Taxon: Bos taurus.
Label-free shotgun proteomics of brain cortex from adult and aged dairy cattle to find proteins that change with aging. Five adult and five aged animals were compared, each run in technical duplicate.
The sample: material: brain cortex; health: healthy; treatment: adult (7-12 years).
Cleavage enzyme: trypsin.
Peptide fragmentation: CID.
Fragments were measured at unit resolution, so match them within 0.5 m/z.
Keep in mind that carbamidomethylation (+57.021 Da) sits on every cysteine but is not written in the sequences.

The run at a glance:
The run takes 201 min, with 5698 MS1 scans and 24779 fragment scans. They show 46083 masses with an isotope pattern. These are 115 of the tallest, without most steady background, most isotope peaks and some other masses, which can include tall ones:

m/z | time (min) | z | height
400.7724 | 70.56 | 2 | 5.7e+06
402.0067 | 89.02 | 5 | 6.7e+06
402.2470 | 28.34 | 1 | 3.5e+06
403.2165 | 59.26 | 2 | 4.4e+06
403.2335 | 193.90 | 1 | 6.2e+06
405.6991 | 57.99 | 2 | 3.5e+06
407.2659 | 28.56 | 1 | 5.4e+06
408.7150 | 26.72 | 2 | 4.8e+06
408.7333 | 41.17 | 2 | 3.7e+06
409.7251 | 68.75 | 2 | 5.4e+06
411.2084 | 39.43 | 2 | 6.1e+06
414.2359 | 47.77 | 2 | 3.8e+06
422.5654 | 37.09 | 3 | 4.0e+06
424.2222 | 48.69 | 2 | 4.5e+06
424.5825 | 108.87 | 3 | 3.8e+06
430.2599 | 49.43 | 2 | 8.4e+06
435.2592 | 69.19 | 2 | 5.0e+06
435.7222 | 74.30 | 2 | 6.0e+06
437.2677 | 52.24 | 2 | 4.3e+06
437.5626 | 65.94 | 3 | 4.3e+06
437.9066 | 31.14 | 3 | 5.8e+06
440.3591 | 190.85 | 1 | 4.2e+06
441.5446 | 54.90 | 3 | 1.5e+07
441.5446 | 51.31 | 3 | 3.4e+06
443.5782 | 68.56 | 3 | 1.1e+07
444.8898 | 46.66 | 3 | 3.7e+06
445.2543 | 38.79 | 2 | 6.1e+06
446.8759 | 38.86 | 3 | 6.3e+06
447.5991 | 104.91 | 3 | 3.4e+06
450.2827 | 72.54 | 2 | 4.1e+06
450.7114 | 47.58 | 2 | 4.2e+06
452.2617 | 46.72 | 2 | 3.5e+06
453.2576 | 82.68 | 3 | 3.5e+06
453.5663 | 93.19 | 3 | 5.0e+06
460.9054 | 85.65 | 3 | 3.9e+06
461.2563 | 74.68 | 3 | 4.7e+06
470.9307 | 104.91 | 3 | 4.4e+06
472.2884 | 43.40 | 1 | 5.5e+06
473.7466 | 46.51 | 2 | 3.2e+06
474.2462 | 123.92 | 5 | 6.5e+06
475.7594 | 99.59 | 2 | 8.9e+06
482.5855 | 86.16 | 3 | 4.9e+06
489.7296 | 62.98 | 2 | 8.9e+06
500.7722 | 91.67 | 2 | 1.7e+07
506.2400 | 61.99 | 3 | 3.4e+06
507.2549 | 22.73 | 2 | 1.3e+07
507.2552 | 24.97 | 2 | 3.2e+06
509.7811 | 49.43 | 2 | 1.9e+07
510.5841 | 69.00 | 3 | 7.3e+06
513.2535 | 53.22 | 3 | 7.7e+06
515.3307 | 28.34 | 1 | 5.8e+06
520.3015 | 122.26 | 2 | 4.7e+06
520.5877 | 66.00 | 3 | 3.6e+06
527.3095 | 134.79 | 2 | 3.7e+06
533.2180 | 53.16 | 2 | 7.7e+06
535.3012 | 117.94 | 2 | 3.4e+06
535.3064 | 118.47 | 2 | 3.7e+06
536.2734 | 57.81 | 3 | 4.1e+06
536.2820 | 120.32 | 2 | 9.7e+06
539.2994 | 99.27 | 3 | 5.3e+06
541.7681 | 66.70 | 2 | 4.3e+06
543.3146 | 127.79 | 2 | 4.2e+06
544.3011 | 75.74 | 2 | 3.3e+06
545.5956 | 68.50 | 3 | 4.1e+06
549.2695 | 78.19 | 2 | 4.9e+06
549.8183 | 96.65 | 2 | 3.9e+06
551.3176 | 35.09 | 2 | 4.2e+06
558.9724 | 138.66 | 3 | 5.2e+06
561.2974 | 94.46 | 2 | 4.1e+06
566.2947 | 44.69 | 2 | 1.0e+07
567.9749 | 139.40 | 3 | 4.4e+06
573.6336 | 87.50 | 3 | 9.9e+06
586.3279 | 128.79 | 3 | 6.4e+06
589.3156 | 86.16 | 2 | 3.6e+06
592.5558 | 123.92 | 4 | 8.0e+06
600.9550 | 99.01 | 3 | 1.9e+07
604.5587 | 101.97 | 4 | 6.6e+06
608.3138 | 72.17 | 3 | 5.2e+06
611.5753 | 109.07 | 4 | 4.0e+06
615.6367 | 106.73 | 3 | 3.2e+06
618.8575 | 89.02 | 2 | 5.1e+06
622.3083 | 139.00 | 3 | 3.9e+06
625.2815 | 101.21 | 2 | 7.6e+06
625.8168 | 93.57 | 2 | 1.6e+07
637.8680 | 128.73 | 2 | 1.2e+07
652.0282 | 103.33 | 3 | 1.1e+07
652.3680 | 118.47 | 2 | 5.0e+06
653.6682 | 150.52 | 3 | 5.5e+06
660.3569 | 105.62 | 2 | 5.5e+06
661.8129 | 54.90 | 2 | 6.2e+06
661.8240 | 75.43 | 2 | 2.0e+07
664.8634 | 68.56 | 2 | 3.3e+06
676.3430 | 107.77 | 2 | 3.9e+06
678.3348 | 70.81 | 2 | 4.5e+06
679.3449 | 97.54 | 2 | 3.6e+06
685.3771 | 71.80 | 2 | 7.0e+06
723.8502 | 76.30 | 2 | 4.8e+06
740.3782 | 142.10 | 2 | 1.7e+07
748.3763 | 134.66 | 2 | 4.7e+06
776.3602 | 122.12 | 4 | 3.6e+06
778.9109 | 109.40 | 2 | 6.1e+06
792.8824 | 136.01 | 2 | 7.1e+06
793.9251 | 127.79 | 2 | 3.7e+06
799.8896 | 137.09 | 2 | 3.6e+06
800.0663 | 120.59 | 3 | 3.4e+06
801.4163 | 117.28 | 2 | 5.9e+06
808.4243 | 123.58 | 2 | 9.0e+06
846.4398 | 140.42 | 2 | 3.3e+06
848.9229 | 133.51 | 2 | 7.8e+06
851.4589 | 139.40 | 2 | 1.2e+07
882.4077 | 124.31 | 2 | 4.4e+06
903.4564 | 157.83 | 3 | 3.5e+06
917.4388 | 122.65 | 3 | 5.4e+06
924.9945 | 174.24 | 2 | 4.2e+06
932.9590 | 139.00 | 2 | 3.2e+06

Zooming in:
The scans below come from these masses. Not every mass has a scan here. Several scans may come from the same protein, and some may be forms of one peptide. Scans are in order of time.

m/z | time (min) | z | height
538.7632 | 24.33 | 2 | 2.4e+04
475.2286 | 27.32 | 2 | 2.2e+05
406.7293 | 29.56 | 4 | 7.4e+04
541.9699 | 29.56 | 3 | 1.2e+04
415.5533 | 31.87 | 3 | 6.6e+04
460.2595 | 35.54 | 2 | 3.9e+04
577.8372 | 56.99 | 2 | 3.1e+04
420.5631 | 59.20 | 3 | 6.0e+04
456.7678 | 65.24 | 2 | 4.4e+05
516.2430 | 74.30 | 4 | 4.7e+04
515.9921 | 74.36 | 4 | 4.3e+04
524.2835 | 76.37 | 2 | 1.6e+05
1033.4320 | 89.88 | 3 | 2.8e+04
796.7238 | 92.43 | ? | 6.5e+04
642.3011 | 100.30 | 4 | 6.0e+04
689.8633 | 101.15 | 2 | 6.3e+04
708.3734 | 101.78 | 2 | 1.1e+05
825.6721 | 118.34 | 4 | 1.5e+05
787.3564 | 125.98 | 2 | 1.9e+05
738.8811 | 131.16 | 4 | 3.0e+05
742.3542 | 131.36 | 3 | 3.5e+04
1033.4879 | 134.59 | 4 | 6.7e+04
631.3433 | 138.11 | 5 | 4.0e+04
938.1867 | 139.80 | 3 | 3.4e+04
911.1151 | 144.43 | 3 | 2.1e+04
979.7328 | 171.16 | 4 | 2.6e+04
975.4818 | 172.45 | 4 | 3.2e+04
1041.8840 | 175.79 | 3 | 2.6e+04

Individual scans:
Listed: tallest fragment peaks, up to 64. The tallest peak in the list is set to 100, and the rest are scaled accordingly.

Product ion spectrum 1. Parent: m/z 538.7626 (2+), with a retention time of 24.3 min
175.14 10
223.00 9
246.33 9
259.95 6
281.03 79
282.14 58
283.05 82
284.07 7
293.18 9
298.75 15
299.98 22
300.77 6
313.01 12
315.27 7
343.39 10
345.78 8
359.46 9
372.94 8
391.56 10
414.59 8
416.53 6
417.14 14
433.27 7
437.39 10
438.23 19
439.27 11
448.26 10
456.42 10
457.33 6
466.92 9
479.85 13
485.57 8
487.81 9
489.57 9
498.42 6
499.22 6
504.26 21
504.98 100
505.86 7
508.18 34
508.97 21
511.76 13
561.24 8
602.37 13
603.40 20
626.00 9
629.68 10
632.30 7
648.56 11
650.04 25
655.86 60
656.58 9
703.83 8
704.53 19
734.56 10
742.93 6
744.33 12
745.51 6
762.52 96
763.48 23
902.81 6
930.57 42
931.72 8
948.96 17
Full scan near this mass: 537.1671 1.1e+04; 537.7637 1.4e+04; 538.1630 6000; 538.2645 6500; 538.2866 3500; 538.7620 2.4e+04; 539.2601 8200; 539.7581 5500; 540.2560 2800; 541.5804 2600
Ion assignments: 603.40 y6, 734.56 y7 +M, 343.39 b3 +RAD, 561.24 b5 +MS, 648.56 b6 +S, 762.52 b7 +N, 930.57 b9 +PA, 498.42 y5-H2O, 456.42 b4-H2O, 744.33 b7-H2O, 763.48 b7 M+1, 931.72 b9 M+1
Proposed peptide: RADMSSNPAK
Probability correct: 0.95
Also possible: n/a

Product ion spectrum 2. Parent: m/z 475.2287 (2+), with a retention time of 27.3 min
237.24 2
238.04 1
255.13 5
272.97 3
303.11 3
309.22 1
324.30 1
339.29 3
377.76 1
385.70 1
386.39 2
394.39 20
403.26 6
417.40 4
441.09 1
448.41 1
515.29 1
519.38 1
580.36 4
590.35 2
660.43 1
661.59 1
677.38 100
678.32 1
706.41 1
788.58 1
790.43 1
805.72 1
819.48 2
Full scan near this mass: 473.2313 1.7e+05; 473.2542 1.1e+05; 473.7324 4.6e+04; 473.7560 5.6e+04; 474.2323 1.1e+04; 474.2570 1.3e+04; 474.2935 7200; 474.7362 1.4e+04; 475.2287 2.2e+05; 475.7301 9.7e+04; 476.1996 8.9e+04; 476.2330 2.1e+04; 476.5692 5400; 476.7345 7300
Ion assignments: 303.11 y2 +QR, 417.40 y3 +N, 580.36 y4 +Y, 677.38 y5 +P, 339.29 y5 2+, 403.26 y6 2+ +Q, 272.97 b3 +GSQ, 394.39 y6-H2O 2+, 255.13 b3-H2O, 678.32 y5 M+1
Proposed peptide: GSQPYNQR
Probability correct: 0.99
Also possible: n/a

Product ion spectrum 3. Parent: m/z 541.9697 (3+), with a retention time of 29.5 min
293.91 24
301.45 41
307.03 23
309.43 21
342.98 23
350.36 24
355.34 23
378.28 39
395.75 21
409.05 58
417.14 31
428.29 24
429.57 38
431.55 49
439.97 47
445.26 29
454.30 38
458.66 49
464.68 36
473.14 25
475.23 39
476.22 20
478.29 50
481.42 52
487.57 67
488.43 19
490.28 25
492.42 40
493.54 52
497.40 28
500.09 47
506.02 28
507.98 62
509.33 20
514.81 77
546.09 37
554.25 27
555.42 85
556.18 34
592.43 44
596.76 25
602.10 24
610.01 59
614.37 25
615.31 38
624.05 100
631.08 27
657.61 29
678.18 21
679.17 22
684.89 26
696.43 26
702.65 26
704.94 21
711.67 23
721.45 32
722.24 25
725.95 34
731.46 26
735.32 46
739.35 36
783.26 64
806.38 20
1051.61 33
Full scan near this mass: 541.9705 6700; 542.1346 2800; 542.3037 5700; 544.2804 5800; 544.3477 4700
Ion assignments: 378.28 y4, 614.37 y6 +VH, 409.05 y8 2+ +TT, 458.66 y9 2+ +V, 355.34 b6 2+, 506.02 b9 2+ +VTT, 555.42 b10 2+ +V, 624.05 b11 2+ +H, 739.35 b14 2+ +SGS, 493.54 b14 3+, 395.75 b7-H2O 2+, 490.28 b4-NH3 or y14 3+
Proposed peptide: RPRPTTVTTVHSGSK
Probability correct: 0.90
Also possible: n/a

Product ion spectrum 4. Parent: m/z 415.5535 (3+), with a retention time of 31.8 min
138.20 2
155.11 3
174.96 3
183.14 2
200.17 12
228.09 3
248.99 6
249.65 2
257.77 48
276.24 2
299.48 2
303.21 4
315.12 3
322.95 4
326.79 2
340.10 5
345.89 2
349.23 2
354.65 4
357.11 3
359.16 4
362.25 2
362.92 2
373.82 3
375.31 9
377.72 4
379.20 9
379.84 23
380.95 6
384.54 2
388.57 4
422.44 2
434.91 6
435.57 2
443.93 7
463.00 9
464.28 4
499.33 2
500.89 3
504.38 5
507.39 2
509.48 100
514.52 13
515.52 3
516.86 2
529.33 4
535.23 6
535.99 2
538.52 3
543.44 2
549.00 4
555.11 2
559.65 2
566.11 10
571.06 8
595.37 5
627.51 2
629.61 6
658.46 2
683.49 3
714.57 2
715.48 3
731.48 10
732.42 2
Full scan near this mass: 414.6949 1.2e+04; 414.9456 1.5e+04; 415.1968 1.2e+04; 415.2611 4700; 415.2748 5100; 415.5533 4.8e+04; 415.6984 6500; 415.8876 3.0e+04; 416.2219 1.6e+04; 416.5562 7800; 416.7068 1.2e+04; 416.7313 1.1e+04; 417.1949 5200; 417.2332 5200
Ion assignments: 303.21 y2 +KR, 514.52 y4 +PN, 257.77 y4 2+, 379.20 y6 2+ +KD, 443.93 y7 2+ +E, 509.48 y8 2+ +M, 566.11 y9 2+ +L, 359.16 b3 +NLM, 731.48 b6 +EKD, 463.00 b8-H2O 2+, 200.17 a2, 515.52 y4 M+1, 732.42 b6 M+1
Proposed peptide: NLMEKDPNKR
Probability correct: 0.99
Also possible: n/a

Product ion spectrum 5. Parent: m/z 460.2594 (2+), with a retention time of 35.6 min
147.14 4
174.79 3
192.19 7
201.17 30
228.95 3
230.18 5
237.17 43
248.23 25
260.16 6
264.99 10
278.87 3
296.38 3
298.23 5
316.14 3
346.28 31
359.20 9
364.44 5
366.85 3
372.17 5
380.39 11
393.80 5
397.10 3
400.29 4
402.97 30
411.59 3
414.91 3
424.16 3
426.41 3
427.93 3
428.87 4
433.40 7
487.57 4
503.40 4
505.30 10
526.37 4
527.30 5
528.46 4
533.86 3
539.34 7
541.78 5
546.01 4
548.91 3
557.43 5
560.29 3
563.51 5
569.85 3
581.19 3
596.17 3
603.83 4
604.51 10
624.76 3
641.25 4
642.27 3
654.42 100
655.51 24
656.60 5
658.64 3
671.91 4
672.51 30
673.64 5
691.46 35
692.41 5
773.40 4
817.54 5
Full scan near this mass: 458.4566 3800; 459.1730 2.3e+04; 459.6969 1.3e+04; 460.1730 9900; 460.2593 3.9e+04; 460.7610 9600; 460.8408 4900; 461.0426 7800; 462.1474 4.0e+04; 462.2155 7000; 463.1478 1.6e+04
Ion assignments: 147.14 y1 +K, 248.23 y2 +T, 505.30 y4 +KE, 604.51 y5 +V, 691.46 y6 +S, 346.28 y6 2+, 402.97 y7 2+ +L, 316.14 b3 +DLS, 672.51 b6 +VKE, 773.40 b7 +T, 230.18 y2-H2O, 359.20 y3-H2O, 298.23 b3-H2O, 526.37 b5-NH3, 654.42 b6-H2O, 201.17 a2, 655.51 b6-H2O M+1, 673.64 b6 M+1, 692.41 y6 M+1
Proposed peptide: DLSVKETK
Probability correct: 0.99
Also possible: n/a

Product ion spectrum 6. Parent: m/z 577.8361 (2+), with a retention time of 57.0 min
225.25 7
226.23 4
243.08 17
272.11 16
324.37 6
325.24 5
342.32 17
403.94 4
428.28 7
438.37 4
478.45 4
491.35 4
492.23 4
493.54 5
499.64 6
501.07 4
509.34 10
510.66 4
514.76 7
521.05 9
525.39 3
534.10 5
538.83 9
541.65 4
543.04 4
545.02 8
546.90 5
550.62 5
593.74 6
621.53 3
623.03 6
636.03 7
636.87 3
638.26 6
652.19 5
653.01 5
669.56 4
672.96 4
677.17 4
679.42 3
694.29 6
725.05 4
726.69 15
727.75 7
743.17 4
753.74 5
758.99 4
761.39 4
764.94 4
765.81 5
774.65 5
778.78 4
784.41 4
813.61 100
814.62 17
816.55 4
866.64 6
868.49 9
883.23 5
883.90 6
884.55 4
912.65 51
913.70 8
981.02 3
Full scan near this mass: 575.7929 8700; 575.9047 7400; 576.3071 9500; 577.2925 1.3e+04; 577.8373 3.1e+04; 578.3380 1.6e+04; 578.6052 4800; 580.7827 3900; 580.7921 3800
Ion assignments: 272.11 y2 +PR, 428.28 y4 +GV, 669.56 y6 +LQ, 726.69 y7 +G, 813.61 y8 +S, 912.65 y9 +V, 521.05 y10 2+ +K, 243.08 b2 +NK, 342.32 b3 +V, 784.41 b8, 225.25 b2-H2O, 324.37 b3-H2O, 866.64 b9-NH3, 727.75 y7 M+1, 814.62 y8 M+1, 913.70 y9 M+1
Proposed peptide: NKVSGLQGVPR
Probability correct: 0.99
Also possible: n/a

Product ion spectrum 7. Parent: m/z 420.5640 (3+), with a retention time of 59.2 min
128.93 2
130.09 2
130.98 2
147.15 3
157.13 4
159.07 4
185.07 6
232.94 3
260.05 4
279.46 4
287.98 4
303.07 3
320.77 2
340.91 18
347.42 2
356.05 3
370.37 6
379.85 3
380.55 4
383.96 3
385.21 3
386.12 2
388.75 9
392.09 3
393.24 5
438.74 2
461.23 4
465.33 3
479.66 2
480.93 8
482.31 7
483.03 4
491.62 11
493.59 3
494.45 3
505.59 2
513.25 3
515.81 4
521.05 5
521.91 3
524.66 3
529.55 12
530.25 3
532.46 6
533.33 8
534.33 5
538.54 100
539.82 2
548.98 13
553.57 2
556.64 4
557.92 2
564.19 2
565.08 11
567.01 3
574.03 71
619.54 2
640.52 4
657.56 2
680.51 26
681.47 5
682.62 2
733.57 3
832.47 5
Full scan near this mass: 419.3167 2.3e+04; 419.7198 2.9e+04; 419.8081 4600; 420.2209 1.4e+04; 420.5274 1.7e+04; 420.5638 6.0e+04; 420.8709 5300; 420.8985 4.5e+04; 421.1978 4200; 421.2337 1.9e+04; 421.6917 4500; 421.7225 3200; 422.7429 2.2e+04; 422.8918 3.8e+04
Ion assignments: 147.15 y1 +K, 461.23 y3 +WQ, 832.47 y7, 480.93 y8 2+ +K, 538.54 y9 2+ +D, 574.03 y10 2+ +A, 185.07 b2 +LA, 529.55 y9-H2O 2+, 565.08 y10-H2O 2+, 157.13 a2, 159.07 imm. W
Proposed peptide: LADKVNSAWQK
Probability correct: 0.99
Also possible: n/a

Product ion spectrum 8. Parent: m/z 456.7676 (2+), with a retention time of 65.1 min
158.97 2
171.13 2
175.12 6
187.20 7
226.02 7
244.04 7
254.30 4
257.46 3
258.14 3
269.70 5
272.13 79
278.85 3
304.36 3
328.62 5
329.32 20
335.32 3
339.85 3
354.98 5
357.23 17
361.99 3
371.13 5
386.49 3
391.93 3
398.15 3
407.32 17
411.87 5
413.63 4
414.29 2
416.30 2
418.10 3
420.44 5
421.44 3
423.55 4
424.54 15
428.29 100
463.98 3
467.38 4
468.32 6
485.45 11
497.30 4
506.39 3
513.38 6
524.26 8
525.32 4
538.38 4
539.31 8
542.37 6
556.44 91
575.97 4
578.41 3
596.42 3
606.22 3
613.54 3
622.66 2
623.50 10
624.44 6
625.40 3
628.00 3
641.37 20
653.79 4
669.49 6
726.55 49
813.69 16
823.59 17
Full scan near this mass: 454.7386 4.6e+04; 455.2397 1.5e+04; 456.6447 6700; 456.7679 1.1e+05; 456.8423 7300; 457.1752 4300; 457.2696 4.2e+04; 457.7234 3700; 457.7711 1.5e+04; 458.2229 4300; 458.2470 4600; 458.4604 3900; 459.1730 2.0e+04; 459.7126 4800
Relative to scan 6, this peptide measures about 242.14 Da lighter. Recurring here: scan 6's y2, y4, y6, y7 and y8. Moved by the same mass: scan 6's b8 to 542.37 (b6 here).
Ion assignments: 175.12 y1 +R, 272.13 y2 +P, 428.29 y4 +GV, 556.44 y5 +Q, 669.49 y6 +L, 726.55 y7 +G, 813.69 y8 +S, 407.32 y8 2+, 187.20 b2 +VS, 357.23 b4 +GL, 485.45 b5 +Q, 542.37 b6 +G, 641.37 b7 +V, 539.31 y5-NH3, 467.38 b5-H2O, 468.32 b5-NH3, 524.26 b6-H2O, 623.50 b7-H2O, 329.32 a4
Proposed peptide: VSGLQGVPR
Probability correct: 0.99
Also possible: n/a

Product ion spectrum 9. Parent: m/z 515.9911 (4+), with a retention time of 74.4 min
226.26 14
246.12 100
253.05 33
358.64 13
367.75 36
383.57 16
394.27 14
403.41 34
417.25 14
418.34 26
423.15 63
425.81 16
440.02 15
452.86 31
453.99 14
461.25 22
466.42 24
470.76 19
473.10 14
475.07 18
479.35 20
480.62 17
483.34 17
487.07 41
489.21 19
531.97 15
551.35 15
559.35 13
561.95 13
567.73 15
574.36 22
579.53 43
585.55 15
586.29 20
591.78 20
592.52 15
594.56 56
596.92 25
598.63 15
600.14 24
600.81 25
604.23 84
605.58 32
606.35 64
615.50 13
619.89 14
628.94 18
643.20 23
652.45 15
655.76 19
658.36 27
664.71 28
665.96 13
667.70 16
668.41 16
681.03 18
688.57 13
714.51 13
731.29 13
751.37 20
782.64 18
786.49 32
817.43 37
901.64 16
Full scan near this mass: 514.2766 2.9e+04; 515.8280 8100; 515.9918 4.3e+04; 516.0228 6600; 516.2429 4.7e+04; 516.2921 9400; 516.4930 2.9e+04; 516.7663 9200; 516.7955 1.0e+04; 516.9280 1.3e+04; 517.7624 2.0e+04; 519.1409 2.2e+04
Ion assignments: 246.12 y2 +AR, 604.23 y6, 751.37 y7 +F, 579.53 y10 2+ +YDK, 628.94 y11 2+ +V, 253.05 b2 +DH, 367.75 b7 2+, 403.41 b8 2+ +A, 452.86 b9 2+ +V, 591.78 b11 2+ +YD, 586.29 y6-H2O
Proposed peptide: DHGESAHAVYDKFSVGDAR
Probability correct: 0.98
Also possible: n/a

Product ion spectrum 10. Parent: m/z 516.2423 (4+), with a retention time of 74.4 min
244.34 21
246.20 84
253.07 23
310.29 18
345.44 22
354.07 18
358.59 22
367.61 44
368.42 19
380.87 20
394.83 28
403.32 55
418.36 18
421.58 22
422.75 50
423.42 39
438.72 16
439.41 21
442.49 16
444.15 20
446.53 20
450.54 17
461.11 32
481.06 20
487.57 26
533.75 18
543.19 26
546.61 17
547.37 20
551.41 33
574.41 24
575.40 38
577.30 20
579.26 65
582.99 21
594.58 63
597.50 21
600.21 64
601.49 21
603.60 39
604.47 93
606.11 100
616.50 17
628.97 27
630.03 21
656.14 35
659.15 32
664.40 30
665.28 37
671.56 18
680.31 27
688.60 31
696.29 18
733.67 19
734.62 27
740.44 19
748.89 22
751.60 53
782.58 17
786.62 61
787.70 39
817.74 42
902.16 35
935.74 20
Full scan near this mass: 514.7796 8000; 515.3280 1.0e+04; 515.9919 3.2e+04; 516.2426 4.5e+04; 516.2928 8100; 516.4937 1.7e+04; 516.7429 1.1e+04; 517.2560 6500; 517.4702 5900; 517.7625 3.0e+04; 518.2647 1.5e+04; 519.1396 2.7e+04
Ion assignments: 246.20 y2 +AR, 418.36 y4 +GD, 604.47 y6 +SV, 751.60 y7 +F, 628.97 y11 2+, 664.40 y12 2+ +A, 253.07 b2 +DH, 310.29 b3 +G, 439.41 b4 +E, 597.50 b6 +SA, 403.32 b8 2+ +HA, 656.14 b12 2+, 582.99 b11-H2O 2+, 579.26 y10 2+ or b6-H2O
Proposed peptide: DHGESAHAVYDKFSVGDAR picked at isotope +1
Probability correct: 0.99
Also possible: n/a

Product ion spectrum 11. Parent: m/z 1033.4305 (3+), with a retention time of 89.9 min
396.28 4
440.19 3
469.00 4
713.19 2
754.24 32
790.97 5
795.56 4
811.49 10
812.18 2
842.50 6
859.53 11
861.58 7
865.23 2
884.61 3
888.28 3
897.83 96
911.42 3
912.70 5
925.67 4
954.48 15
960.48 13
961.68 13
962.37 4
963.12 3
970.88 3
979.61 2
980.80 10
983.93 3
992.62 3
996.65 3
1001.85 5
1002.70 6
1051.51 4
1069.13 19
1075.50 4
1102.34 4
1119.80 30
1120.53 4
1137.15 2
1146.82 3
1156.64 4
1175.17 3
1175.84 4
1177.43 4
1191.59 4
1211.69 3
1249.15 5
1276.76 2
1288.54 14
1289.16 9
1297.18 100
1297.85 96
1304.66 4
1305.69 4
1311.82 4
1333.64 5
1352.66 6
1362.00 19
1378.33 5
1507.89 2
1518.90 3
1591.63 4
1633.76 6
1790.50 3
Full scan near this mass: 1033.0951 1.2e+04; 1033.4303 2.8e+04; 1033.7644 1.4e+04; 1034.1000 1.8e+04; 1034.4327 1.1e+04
Ion assignments: 1507.89 y14, 754.24 y14 2+, 812.18 y15 2+ +D, 897.83 y17 2+ +GD, 1297.18 y24 2+, 1304.66 b12, 1362.00 b13 +G, 1211.69 b23 2+, 842.50 b8-H2O, 954.48 b17 2+ or y18 2+, 961.68 y10 or b9, 1305.69 b12 M+1
Proposed peptide: GTGCEPEETVMIGDDCRDDVGGAQN[Deamidated]AGMR
Probability correct: 0.15
Also possible: GTGCEPEETVMIGDDCR[Deamidated]DDVGGAQNAGMR - 0.10; GTGCEPEETVMIGDDCRDDVGGAQ[Deamidated]NAGMR - 0.05; other - 0.70

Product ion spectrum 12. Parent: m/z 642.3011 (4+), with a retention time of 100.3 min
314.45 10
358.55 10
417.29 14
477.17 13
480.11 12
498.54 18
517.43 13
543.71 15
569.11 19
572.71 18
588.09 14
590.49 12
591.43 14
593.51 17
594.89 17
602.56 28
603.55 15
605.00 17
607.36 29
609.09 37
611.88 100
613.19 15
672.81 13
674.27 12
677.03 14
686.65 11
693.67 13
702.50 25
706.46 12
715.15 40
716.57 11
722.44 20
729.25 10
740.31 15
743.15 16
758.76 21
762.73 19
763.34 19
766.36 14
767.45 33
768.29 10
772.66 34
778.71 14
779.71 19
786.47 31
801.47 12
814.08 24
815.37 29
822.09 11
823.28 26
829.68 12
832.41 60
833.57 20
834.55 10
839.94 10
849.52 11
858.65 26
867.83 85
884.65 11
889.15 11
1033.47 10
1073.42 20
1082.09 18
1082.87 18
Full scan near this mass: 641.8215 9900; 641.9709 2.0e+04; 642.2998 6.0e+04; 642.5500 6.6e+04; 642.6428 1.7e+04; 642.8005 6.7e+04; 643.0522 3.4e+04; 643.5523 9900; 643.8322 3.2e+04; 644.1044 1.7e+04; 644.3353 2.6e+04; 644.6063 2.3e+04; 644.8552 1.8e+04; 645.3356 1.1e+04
Ion assignments: 767.45 y13 2+, 867.83 y15 2+ +AE, 1082.09 y20 2+, 702.50 b8, 417.29 b9 2+ +M, 517.43 b11 2+ +AE, 729.25 b14 2+ +YLF, 786.47 b15 2+ +D, 849.52 y8-H2O, 1033.47 b11 or y19 2+
Proposed peptide: KM[Oxidation]GAPGSGMAEYLFDKHTLGHSES
Probability correct: 0.55
Also possible: KMGAPGSGM[Oxidation]AEYLFDKHTLGHSES - 0.35

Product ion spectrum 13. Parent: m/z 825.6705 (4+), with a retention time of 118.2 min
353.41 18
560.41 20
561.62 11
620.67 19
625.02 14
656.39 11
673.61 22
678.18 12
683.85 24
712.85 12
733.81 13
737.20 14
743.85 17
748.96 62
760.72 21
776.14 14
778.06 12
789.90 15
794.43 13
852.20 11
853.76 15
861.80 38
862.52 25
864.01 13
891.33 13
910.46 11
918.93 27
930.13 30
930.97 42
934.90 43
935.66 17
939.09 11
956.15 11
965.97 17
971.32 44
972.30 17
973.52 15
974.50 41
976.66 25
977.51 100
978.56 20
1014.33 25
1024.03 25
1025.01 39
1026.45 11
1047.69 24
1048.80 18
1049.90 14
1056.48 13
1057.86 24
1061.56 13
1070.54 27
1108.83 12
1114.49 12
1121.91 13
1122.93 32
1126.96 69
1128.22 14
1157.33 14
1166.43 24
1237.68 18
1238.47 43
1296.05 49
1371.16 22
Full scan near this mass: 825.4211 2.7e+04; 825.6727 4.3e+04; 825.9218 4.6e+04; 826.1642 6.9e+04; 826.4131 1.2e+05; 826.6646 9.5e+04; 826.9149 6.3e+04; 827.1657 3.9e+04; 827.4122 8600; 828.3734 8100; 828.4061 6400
Ion assignments: no assignments
Proposed peptide: unassigned

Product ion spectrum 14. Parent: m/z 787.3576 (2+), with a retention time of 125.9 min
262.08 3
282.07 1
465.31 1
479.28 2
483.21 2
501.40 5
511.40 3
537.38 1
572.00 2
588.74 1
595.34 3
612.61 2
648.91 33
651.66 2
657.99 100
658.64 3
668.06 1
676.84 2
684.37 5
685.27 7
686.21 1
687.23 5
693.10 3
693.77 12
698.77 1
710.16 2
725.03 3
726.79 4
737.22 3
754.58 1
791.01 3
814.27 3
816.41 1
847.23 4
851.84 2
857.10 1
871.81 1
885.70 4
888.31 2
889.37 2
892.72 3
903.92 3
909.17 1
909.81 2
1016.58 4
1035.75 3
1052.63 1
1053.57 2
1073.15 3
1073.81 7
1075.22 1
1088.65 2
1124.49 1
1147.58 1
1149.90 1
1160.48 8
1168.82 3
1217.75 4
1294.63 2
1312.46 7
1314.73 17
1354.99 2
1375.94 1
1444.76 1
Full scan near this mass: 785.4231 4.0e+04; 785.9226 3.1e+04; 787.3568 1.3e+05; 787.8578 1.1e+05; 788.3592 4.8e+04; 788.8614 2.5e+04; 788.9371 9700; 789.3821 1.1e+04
Ion assignments: 262.08 y2 +DK, 685.27 y5 +YLF, 814.27 y6 +E, 1016.58 y8 +MA, 1160.48 y10 +SG, 1217.75 y11 +G, 1314.73 y12 +P, 657.99 y12 2+, 693.77 y13 2+ +A, 501.40 b6, 1312.46 b13, 648.91 y12-H2O 2+, 1294.63 b13-H2O, 686.21 y5 M+1
Proposed peptide: MGAPGSGMAEYLFDK
Probability correct: 0.99
Also possible: n/a

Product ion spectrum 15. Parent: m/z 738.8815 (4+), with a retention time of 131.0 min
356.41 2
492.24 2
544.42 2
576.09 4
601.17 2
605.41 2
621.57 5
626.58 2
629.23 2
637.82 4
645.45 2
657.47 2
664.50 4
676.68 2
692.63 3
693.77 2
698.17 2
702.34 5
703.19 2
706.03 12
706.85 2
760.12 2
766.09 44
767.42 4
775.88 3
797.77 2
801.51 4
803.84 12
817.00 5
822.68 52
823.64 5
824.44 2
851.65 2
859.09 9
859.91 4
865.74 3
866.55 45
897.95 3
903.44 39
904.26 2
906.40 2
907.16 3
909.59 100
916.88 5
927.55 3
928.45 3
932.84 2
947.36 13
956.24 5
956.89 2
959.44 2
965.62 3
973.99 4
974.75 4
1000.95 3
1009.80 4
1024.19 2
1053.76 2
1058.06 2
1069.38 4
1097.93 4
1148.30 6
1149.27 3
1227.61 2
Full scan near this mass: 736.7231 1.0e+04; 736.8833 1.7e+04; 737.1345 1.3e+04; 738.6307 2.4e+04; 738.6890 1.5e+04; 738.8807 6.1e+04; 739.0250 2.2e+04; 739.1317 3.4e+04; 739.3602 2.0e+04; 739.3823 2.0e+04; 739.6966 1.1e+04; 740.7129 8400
Ion assignments: 492.24 y4, 859.09 y15 2+, 927.55 y16 2+ +H, 956.24 y17 2+ +G, 1148.30 y21 2+, 766.09 y21 3+, 803.84 y22 3+ +I, 822.68 y23 3+ +G, 866.55 y24 3+ +M, 909.59 y25 3+ +E, 657.47 b6, 1009.80 b19 2+
Proposed peptide: ILEMGITGPEGHALSRPEELEAEAVFR picked at isotope +1
Probability correct: 0.85
Also possible: other - 0.15

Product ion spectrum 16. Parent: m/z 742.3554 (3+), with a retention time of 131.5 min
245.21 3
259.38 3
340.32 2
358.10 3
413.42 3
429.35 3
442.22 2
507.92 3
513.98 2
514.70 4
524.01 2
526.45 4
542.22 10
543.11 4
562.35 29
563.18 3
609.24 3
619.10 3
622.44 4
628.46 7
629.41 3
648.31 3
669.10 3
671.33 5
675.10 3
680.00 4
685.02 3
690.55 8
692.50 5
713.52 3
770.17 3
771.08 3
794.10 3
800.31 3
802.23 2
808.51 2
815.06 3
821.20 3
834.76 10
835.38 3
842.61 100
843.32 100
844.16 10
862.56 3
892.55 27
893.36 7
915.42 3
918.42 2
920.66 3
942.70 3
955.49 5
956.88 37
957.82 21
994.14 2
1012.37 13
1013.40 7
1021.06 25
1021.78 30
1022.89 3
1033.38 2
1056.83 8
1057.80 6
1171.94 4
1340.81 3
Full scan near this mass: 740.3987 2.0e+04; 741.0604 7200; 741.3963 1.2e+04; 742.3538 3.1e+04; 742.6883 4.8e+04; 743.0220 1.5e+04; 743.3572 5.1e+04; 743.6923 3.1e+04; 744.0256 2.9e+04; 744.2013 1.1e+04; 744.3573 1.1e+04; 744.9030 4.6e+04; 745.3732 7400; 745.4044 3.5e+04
Ion assignments: 1340.81 y12, 794.10 y14 2+ +MD, 842.61 y15 2+ +P, 562.35 y15 3+, 956.88 y17 2+ +EV, 1021.06 y18 2+ +E, 542.22 b5, 1012.37 y18-H2O 2+ or y18-NH3 2+
Proposed peptide: LAEEVPMDVASYLYTGDSHK
Probability correct: 0.90
Also possible: n/a

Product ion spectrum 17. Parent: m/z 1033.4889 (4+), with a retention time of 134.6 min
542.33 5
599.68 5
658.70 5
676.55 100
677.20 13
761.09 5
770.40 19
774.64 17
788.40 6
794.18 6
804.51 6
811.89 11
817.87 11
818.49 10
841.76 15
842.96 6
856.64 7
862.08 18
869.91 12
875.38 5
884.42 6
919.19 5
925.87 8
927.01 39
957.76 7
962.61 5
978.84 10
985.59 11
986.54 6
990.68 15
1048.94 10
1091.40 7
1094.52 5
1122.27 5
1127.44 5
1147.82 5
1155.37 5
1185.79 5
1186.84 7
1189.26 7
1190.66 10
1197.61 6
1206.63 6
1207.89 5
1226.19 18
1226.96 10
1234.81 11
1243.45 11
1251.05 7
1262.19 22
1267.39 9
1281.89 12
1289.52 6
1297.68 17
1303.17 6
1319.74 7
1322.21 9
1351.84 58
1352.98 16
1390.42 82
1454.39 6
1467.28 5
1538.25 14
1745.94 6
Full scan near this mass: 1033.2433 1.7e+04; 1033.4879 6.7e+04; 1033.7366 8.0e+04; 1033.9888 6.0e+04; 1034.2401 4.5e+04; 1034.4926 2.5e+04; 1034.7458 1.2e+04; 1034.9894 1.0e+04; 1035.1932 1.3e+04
Ion assignments: 985.59 y9, 1197.61 y11 +PD, 1351.84 y13 +PG, 676.55 y13 2+, 875.38 b7, 804.51 b13 2+, 862.08 b14 2+ +D, 1155.37 b19 2+, 1190.66 b20 2+ +A, 1226.19 b21 2+ +A, 817.87 b21 3+, 841.76 b22 3+ +A, 1390.42 b25 2+ +AGE, 1467.28 b27 2+ +PG, 978.84 b27 3+, 1281.89 b36 3+, 962.61 a8, 990.68 b8 or b16 2+, 986.54 y9 M+1, 1352.98 y13 M+1
Proposed peptide: RVDIDEFDENKFVDEQEEAAAAAGEPGPDPSEVDGLLR picked at isotope +1
Probability correct: 0.50
Also possible: RVDIDEFDEN[Deamidated]KFVDEQEEAAAAAGEPGPDPSEVDGLLR - 0.35; other - 0.15

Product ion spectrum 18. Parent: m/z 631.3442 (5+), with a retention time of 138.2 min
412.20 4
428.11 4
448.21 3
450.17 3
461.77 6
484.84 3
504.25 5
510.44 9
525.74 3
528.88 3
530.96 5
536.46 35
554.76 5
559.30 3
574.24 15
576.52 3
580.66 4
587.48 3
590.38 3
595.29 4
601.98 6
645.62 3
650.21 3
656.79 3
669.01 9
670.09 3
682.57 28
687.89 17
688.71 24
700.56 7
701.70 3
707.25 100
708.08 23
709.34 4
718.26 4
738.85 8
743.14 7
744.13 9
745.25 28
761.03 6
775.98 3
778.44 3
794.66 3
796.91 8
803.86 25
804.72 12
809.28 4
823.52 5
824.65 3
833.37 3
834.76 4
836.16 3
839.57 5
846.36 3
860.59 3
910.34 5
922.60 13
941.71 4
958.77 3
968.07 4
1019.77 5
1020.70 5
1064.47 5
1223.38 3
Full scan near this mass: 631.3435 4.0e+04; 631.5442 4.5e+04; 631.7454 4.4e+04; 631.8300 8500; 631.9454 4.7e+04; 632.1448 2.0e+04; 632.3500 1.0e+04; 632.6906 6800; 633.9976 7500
Ion assignments: no assignments
Proposed peptide: no confident match

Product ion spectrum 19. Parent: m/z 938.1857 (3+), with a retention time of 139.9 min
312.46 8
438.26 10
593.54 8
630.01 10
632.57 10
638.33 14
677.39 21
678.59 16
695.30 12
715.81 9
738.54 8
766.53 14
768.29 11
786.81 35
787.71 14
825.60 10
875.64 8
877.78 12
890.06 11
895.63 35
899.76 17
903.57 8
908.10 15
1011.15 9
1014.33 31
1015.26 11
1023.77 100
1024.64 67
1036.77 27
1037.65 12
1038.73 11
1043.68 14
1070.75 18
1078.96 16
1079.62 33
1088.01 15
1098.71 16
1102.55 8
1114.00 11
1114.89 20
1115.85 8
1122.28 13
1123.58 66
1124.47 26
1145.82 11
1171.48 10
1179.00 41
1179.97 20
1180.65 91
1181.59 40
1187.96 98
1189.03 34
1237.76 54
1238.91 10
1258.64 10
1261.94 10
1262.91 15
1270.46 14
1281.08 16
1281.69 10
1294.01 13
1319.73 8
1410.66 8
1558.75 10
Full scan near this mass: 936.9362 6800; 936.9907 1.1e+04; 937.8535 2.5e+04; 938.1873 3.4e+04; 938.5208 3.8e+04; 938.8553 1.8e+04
Ion assignments: 715.81 y6, 786.81 y7 +A, 899.76 y8 +L, 1036.77 y9 +H, 1281.08 y11 +ED, 1123.58 y20 2+, 1237.76 y22 2+ +VE, 895.63 y24 3+ +PL, 766.53 b8, 1014.33 b19 2+, 1319.73 b25 2+, 1262.91 y11-H2O, 1114.89 y20-H2O 2+, 787.71 y7 M+1, 1037.65 y9 M+1
Proposed peptide: AGPLVEAQPN[Deamidated]VDKLVEDHLAVQSLIR
Probability correct: 0.55
Also possible: AGPLVEAQ[Deamidated]PNVDKLVEDHLAVQSLIR - 0.15; other - 0.30

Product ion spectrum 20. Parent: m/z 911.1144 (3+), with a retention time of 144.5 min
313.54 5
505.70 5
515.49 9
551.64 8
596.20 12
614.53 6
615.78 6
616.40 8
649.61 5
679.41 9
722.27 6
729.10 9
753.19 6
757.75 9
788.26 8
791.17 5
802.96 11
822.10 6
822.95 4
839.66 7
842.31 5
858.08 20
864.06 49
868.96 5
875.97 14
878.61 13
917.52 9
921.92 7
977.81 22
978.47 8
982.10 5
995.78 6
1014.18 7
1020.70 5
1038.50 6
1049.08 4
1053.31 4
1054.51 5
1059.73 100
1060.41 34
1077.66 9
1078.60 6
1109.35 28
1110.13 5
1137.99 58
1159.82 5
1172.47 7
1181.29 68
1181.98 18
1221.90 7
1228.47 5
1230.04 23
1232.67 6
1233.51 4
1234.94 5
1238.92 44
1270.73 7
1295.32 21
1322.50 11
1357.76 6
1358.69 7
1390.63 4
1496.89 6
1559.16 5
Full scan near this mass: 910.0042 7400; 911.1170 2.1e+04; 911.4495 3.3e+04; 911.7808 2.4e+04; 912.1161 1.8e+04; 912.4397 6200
Ion assignments: 917.52 y8, 1054.51 y9 +H, 1270.73 y11 +TD, 679.41 y12 2+ +S, 729.10 y13 2+ +V, 822.10 y14 2+ +W, 878.61 y15 2+ +I, 921.92 y16 2+ +S, 1059.73 y18 2+ +FQ, 1109.35 y19 2+ +V, 1137.99 y20 2+ +G, 1181.29 y21 2+ +S, 1238.92 y22 2+ +D, 1295.32 y23 2+ +L, 864.06 y23 3+, 515.49 b6, 839.66 b16 2+, 977.81 y17-NH3 2+, 596.20 b7-H2O, 1077.66 b20-H2O 2+, 858.08 y23-H2O 3+ or y23-NH3 3+, 1230.04 y22-NH3 2+ or y22-H2O 2+
Proposed peptide: AALDSGVFQSIWVSTDHDEIENVAK
Probability correct: 0.99
Also possible: n/a

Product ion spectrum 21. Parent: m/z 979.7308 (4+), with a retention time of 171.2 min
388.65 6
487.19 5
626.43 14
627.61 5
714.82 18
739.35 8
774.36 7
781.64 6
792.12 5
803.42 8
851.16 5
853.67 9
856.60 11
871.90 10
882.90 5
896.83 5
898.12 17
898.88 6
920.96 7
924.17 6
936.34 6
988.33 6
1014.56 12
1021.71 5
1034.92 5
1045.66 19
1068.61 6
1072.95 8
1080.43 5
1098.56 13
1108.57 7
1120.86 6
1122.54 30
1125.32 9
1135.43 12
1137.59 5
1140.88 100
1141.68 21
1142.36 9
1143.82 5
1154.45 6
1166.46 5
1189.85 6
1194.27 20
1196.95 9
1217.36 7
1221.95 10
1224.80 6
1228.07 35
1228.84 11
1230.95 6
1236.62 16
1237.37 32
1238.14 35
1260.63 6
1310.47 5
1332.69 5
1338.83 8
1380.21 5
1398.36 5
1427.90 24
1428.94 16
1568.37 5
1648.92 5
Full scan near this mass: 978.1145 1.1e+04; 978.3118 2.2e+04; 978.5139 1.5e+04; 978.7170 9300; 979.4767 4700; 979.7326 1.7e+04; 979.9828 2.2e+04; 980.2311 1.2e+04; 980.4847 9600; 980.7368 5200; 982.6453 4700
Ion assignments: 626.43 y6, 739.35 y7 +I, 1427.90 y13, 714.82 y13 2+, 851.16 y16 2+ +SSV, 1568.37 y30 2+, 1140.88 y33 3+ +PST, 1194.27 y34 3+ +C, 1228.07 y35 3+ +T, 1072.95 b20 2+, 1014.56 b19-H2O 2+, 627.61 y6 M+1, 1428.94 y13 M+1
Proposed peptide: SM[Oxidation]TCPSTGLTEDILTHIGN[Deamidated]VASSVPVEDFTIHGGLSR
Probability correct: 0.45
Also possible: SM[Oxidation]TCPSTGLTEDILTHIGNVASSVPVEDFTIHGGLSR picked at isotope +1 - 0.30; SMTCP[Oxidation]STGLTEDILTHIGNVASSVPVEDFTIHGGLSR picked at isotope +1 - 0.10

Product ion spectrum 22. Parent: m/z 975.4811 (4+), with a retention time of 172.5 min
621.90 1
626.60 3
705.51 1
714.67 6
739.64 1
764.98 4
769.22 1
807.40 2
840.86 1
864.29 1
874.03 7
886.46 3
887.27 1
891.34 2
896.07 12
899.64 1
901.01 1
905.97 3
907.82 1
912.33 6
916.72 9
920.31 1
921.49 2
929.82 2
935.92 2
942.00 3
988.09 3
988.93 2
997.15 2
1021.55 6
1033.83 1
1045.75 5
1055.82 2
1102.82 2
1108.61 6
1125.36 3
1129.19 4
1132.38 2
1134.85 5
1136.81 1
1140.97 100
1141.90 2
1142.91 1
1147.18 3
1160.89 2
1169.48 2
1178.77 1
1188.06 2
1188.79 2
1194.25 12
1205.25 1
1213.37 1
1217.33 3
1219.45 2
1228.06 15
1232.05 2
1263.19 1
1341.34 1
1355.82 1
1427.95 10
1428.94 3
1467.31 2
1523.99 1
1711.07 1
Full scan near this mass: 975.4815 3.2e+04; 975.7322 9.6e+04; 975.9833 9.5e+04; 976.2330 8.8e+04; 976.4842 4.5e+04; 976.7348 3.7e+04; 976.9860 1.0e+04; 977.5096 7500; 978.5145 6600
Ion assignments: 626.60 y6, 1102.82 y10, 1427.95 y13 +PVE, 714.67 y13 2+, 1021.55 y20 2+, 764.98 y22 3+ +HI, 874.03 y25 3+ +ILT, 1108.61 y32 3+, 1140.97 y33 3+ +P, 1194.25 y34 3+ +C, 1228.06 y35 3+ or b24-H2O 2+, 1428.94 y13 M+1
Proposed peptide: SMTCPSTGLTEDILTHIGNVASSVPVEDFTIHGGLSR
Probability correct: 0.99
Also possible: n/a

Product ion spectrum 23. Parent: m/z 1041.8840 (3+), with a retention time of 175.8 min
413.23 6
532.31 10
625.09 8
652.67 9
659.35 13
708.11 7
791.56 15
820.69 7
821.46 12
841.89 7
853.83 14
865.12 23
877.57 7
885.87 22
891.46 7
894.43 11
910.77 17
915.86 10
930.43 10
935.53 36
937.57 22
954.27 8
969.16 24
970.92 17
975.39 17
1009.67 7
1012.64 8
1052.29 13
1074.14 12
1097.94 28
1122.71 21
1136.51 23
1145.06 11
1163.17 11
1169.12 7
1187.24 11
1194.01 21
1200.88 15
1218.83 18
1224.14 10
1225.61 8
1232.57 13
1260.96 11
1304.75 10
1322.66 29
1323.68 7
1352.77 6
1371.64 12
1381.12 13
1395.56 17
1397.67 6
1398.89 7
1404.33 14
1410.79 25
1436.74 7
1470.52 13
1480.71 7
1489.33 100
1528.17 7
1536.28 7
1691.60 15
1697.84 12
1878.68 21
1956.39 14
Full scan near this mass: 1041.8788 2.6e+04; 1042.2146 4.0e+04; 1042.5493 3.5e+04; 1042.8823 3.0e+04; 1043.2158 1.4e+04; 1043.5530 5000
Ion assignments: 853.83 y7, 1410.79 y12, 910.77 y16 2+, 954.27 y17 2+ +S, 1097.94 y19 2+ +TW, 865.12 y23 3+, 970.92 y26 3+ +TDT, 532.31 b5, 930.43 b9, 1304.75 b12 +TWS, 1956.39 b18, 1136.51 b21 2+ +DSI, 1200.88 b22 2+ +E, 1322.66 b24 2+ +LM, 1404.33 b25 2+ +Y, 1489.33 b27 2+ +GI, 413.23 b4-H2O, 1395.56 b25-H2O 2+, 1480.71 b27-H2O 2+
Proposed peptide: DVTDTTALITWSKPLAEIDSIELMYGIK
Probability correct: 0.90
Also possible: n/a

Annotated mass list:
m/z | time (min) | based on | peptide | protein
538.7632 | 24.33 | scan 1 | RADMSSNPAK | TNC
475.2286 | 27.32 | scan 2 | GSQPYNQR | PLLP
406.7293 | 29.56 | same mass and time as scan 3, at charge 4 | RPRPTTVTTVHSGSK | CAMK1D
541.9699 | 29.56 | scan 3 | RPRPTTVTTVHSGSK | CAMK1D
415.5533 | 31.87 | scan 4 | NLMEKDPNKR | CAMK1D
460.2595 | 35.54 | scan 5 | DLSVKETK | PVALB
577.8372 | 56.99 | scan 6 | NKVSGLQGVPR | CRMP1
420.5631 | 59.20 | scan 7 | LADKVNSAWQK | PLPBP
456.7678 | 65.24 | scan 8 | VSGLQGVPR | CRMP1
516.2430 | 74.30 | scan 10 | DHGESAHAVYDKFSVGDAR picked at isotope +1 | TNC
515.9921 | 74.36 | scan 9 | DHGESAHAVYDKFSVGDAR | TNC
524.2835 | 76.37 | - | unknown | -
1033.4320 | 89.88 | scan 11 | GTGCEPEETVMIGDDCRDDVGGAQN[Deamidated]AGMR (only a guess) | HDHD2, if the peptide is right
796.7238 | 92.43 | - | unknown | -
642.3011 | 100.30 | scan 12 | KM[Oxidation]GAPGSGMAEYLFDKHTLGHSES (site uncertain) | FTH1
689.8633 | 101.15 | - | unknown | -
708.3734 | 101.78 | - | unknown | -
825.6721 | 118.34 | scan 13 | unknown | -
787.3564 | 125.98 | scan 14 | MGAPGSGMAEYLFDK | FTH1
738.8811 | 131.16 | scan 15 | ILEMGITGPEGHALSRPEELEAEAVFR picked at isotope +1 | CRMP1
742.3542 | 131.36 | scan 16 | LAEEVPMDVASYLYTGDSHK | GPR158
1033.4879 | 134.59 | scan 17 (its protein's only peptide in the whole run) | RVDIDEFDENKFVDEQEEAAAAAGEPGPDPSEVDGLLR picked at isotope +1 (uncertain) | ARPC5L (rests on one peptide)
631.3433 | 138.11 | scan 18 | unknown | -
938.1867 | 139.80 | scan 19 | AGPLVEAQPN[Deamidated]VDKLVEDHLAVQSLIR (uncertain) | OGDH, if the peptide is right
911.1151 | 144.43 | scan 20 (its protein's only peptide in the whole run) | AALDSGVFQSIWVSTDHDEIENVAK | CMAS (rests on one peptide)
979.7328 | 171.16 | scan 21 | SM[Oxidation]TCPSTGLTEDILTHIGN[Deamidated]VASSVPVEDFTIHGGLSR (modification uncertain) | OGDH
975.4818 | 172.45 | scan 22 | SMTCPSTGLTEDILTHIGNVASSVPVEDFTIHGGLSR | OGDH
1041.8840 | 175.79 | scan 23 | DVTDTTALITWSKPLAEIDSIELMYGIK | TNC

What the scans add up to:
- Scans 1, 9, 10 and 23: 3 peptides of Tenascin (TNC, F1MRZ6). These scans cover residues 813-840, 877-886 and 2261-2279 of its 2384 residues.
- Scans 3 and 4: 2 peptides of calcium/calmodulin-dependent protein kinase (CAMK1D, F1N063). These scans cover residues 258-267 and 371-385 of its 385 residues.
- Scans 6, 8 and 15: 3 peptides of Dihydropyrimidinase-related protein 1 (CRMP1, A0AAA9TEG5). These scans cover residues 326-352 and 600-610 of its 686 residues.
- Scans 12 and 14: 2 peptides of Ferritin heavy chain (FTH1, O46414). These scans cover residues 158-181 of its 181 residues.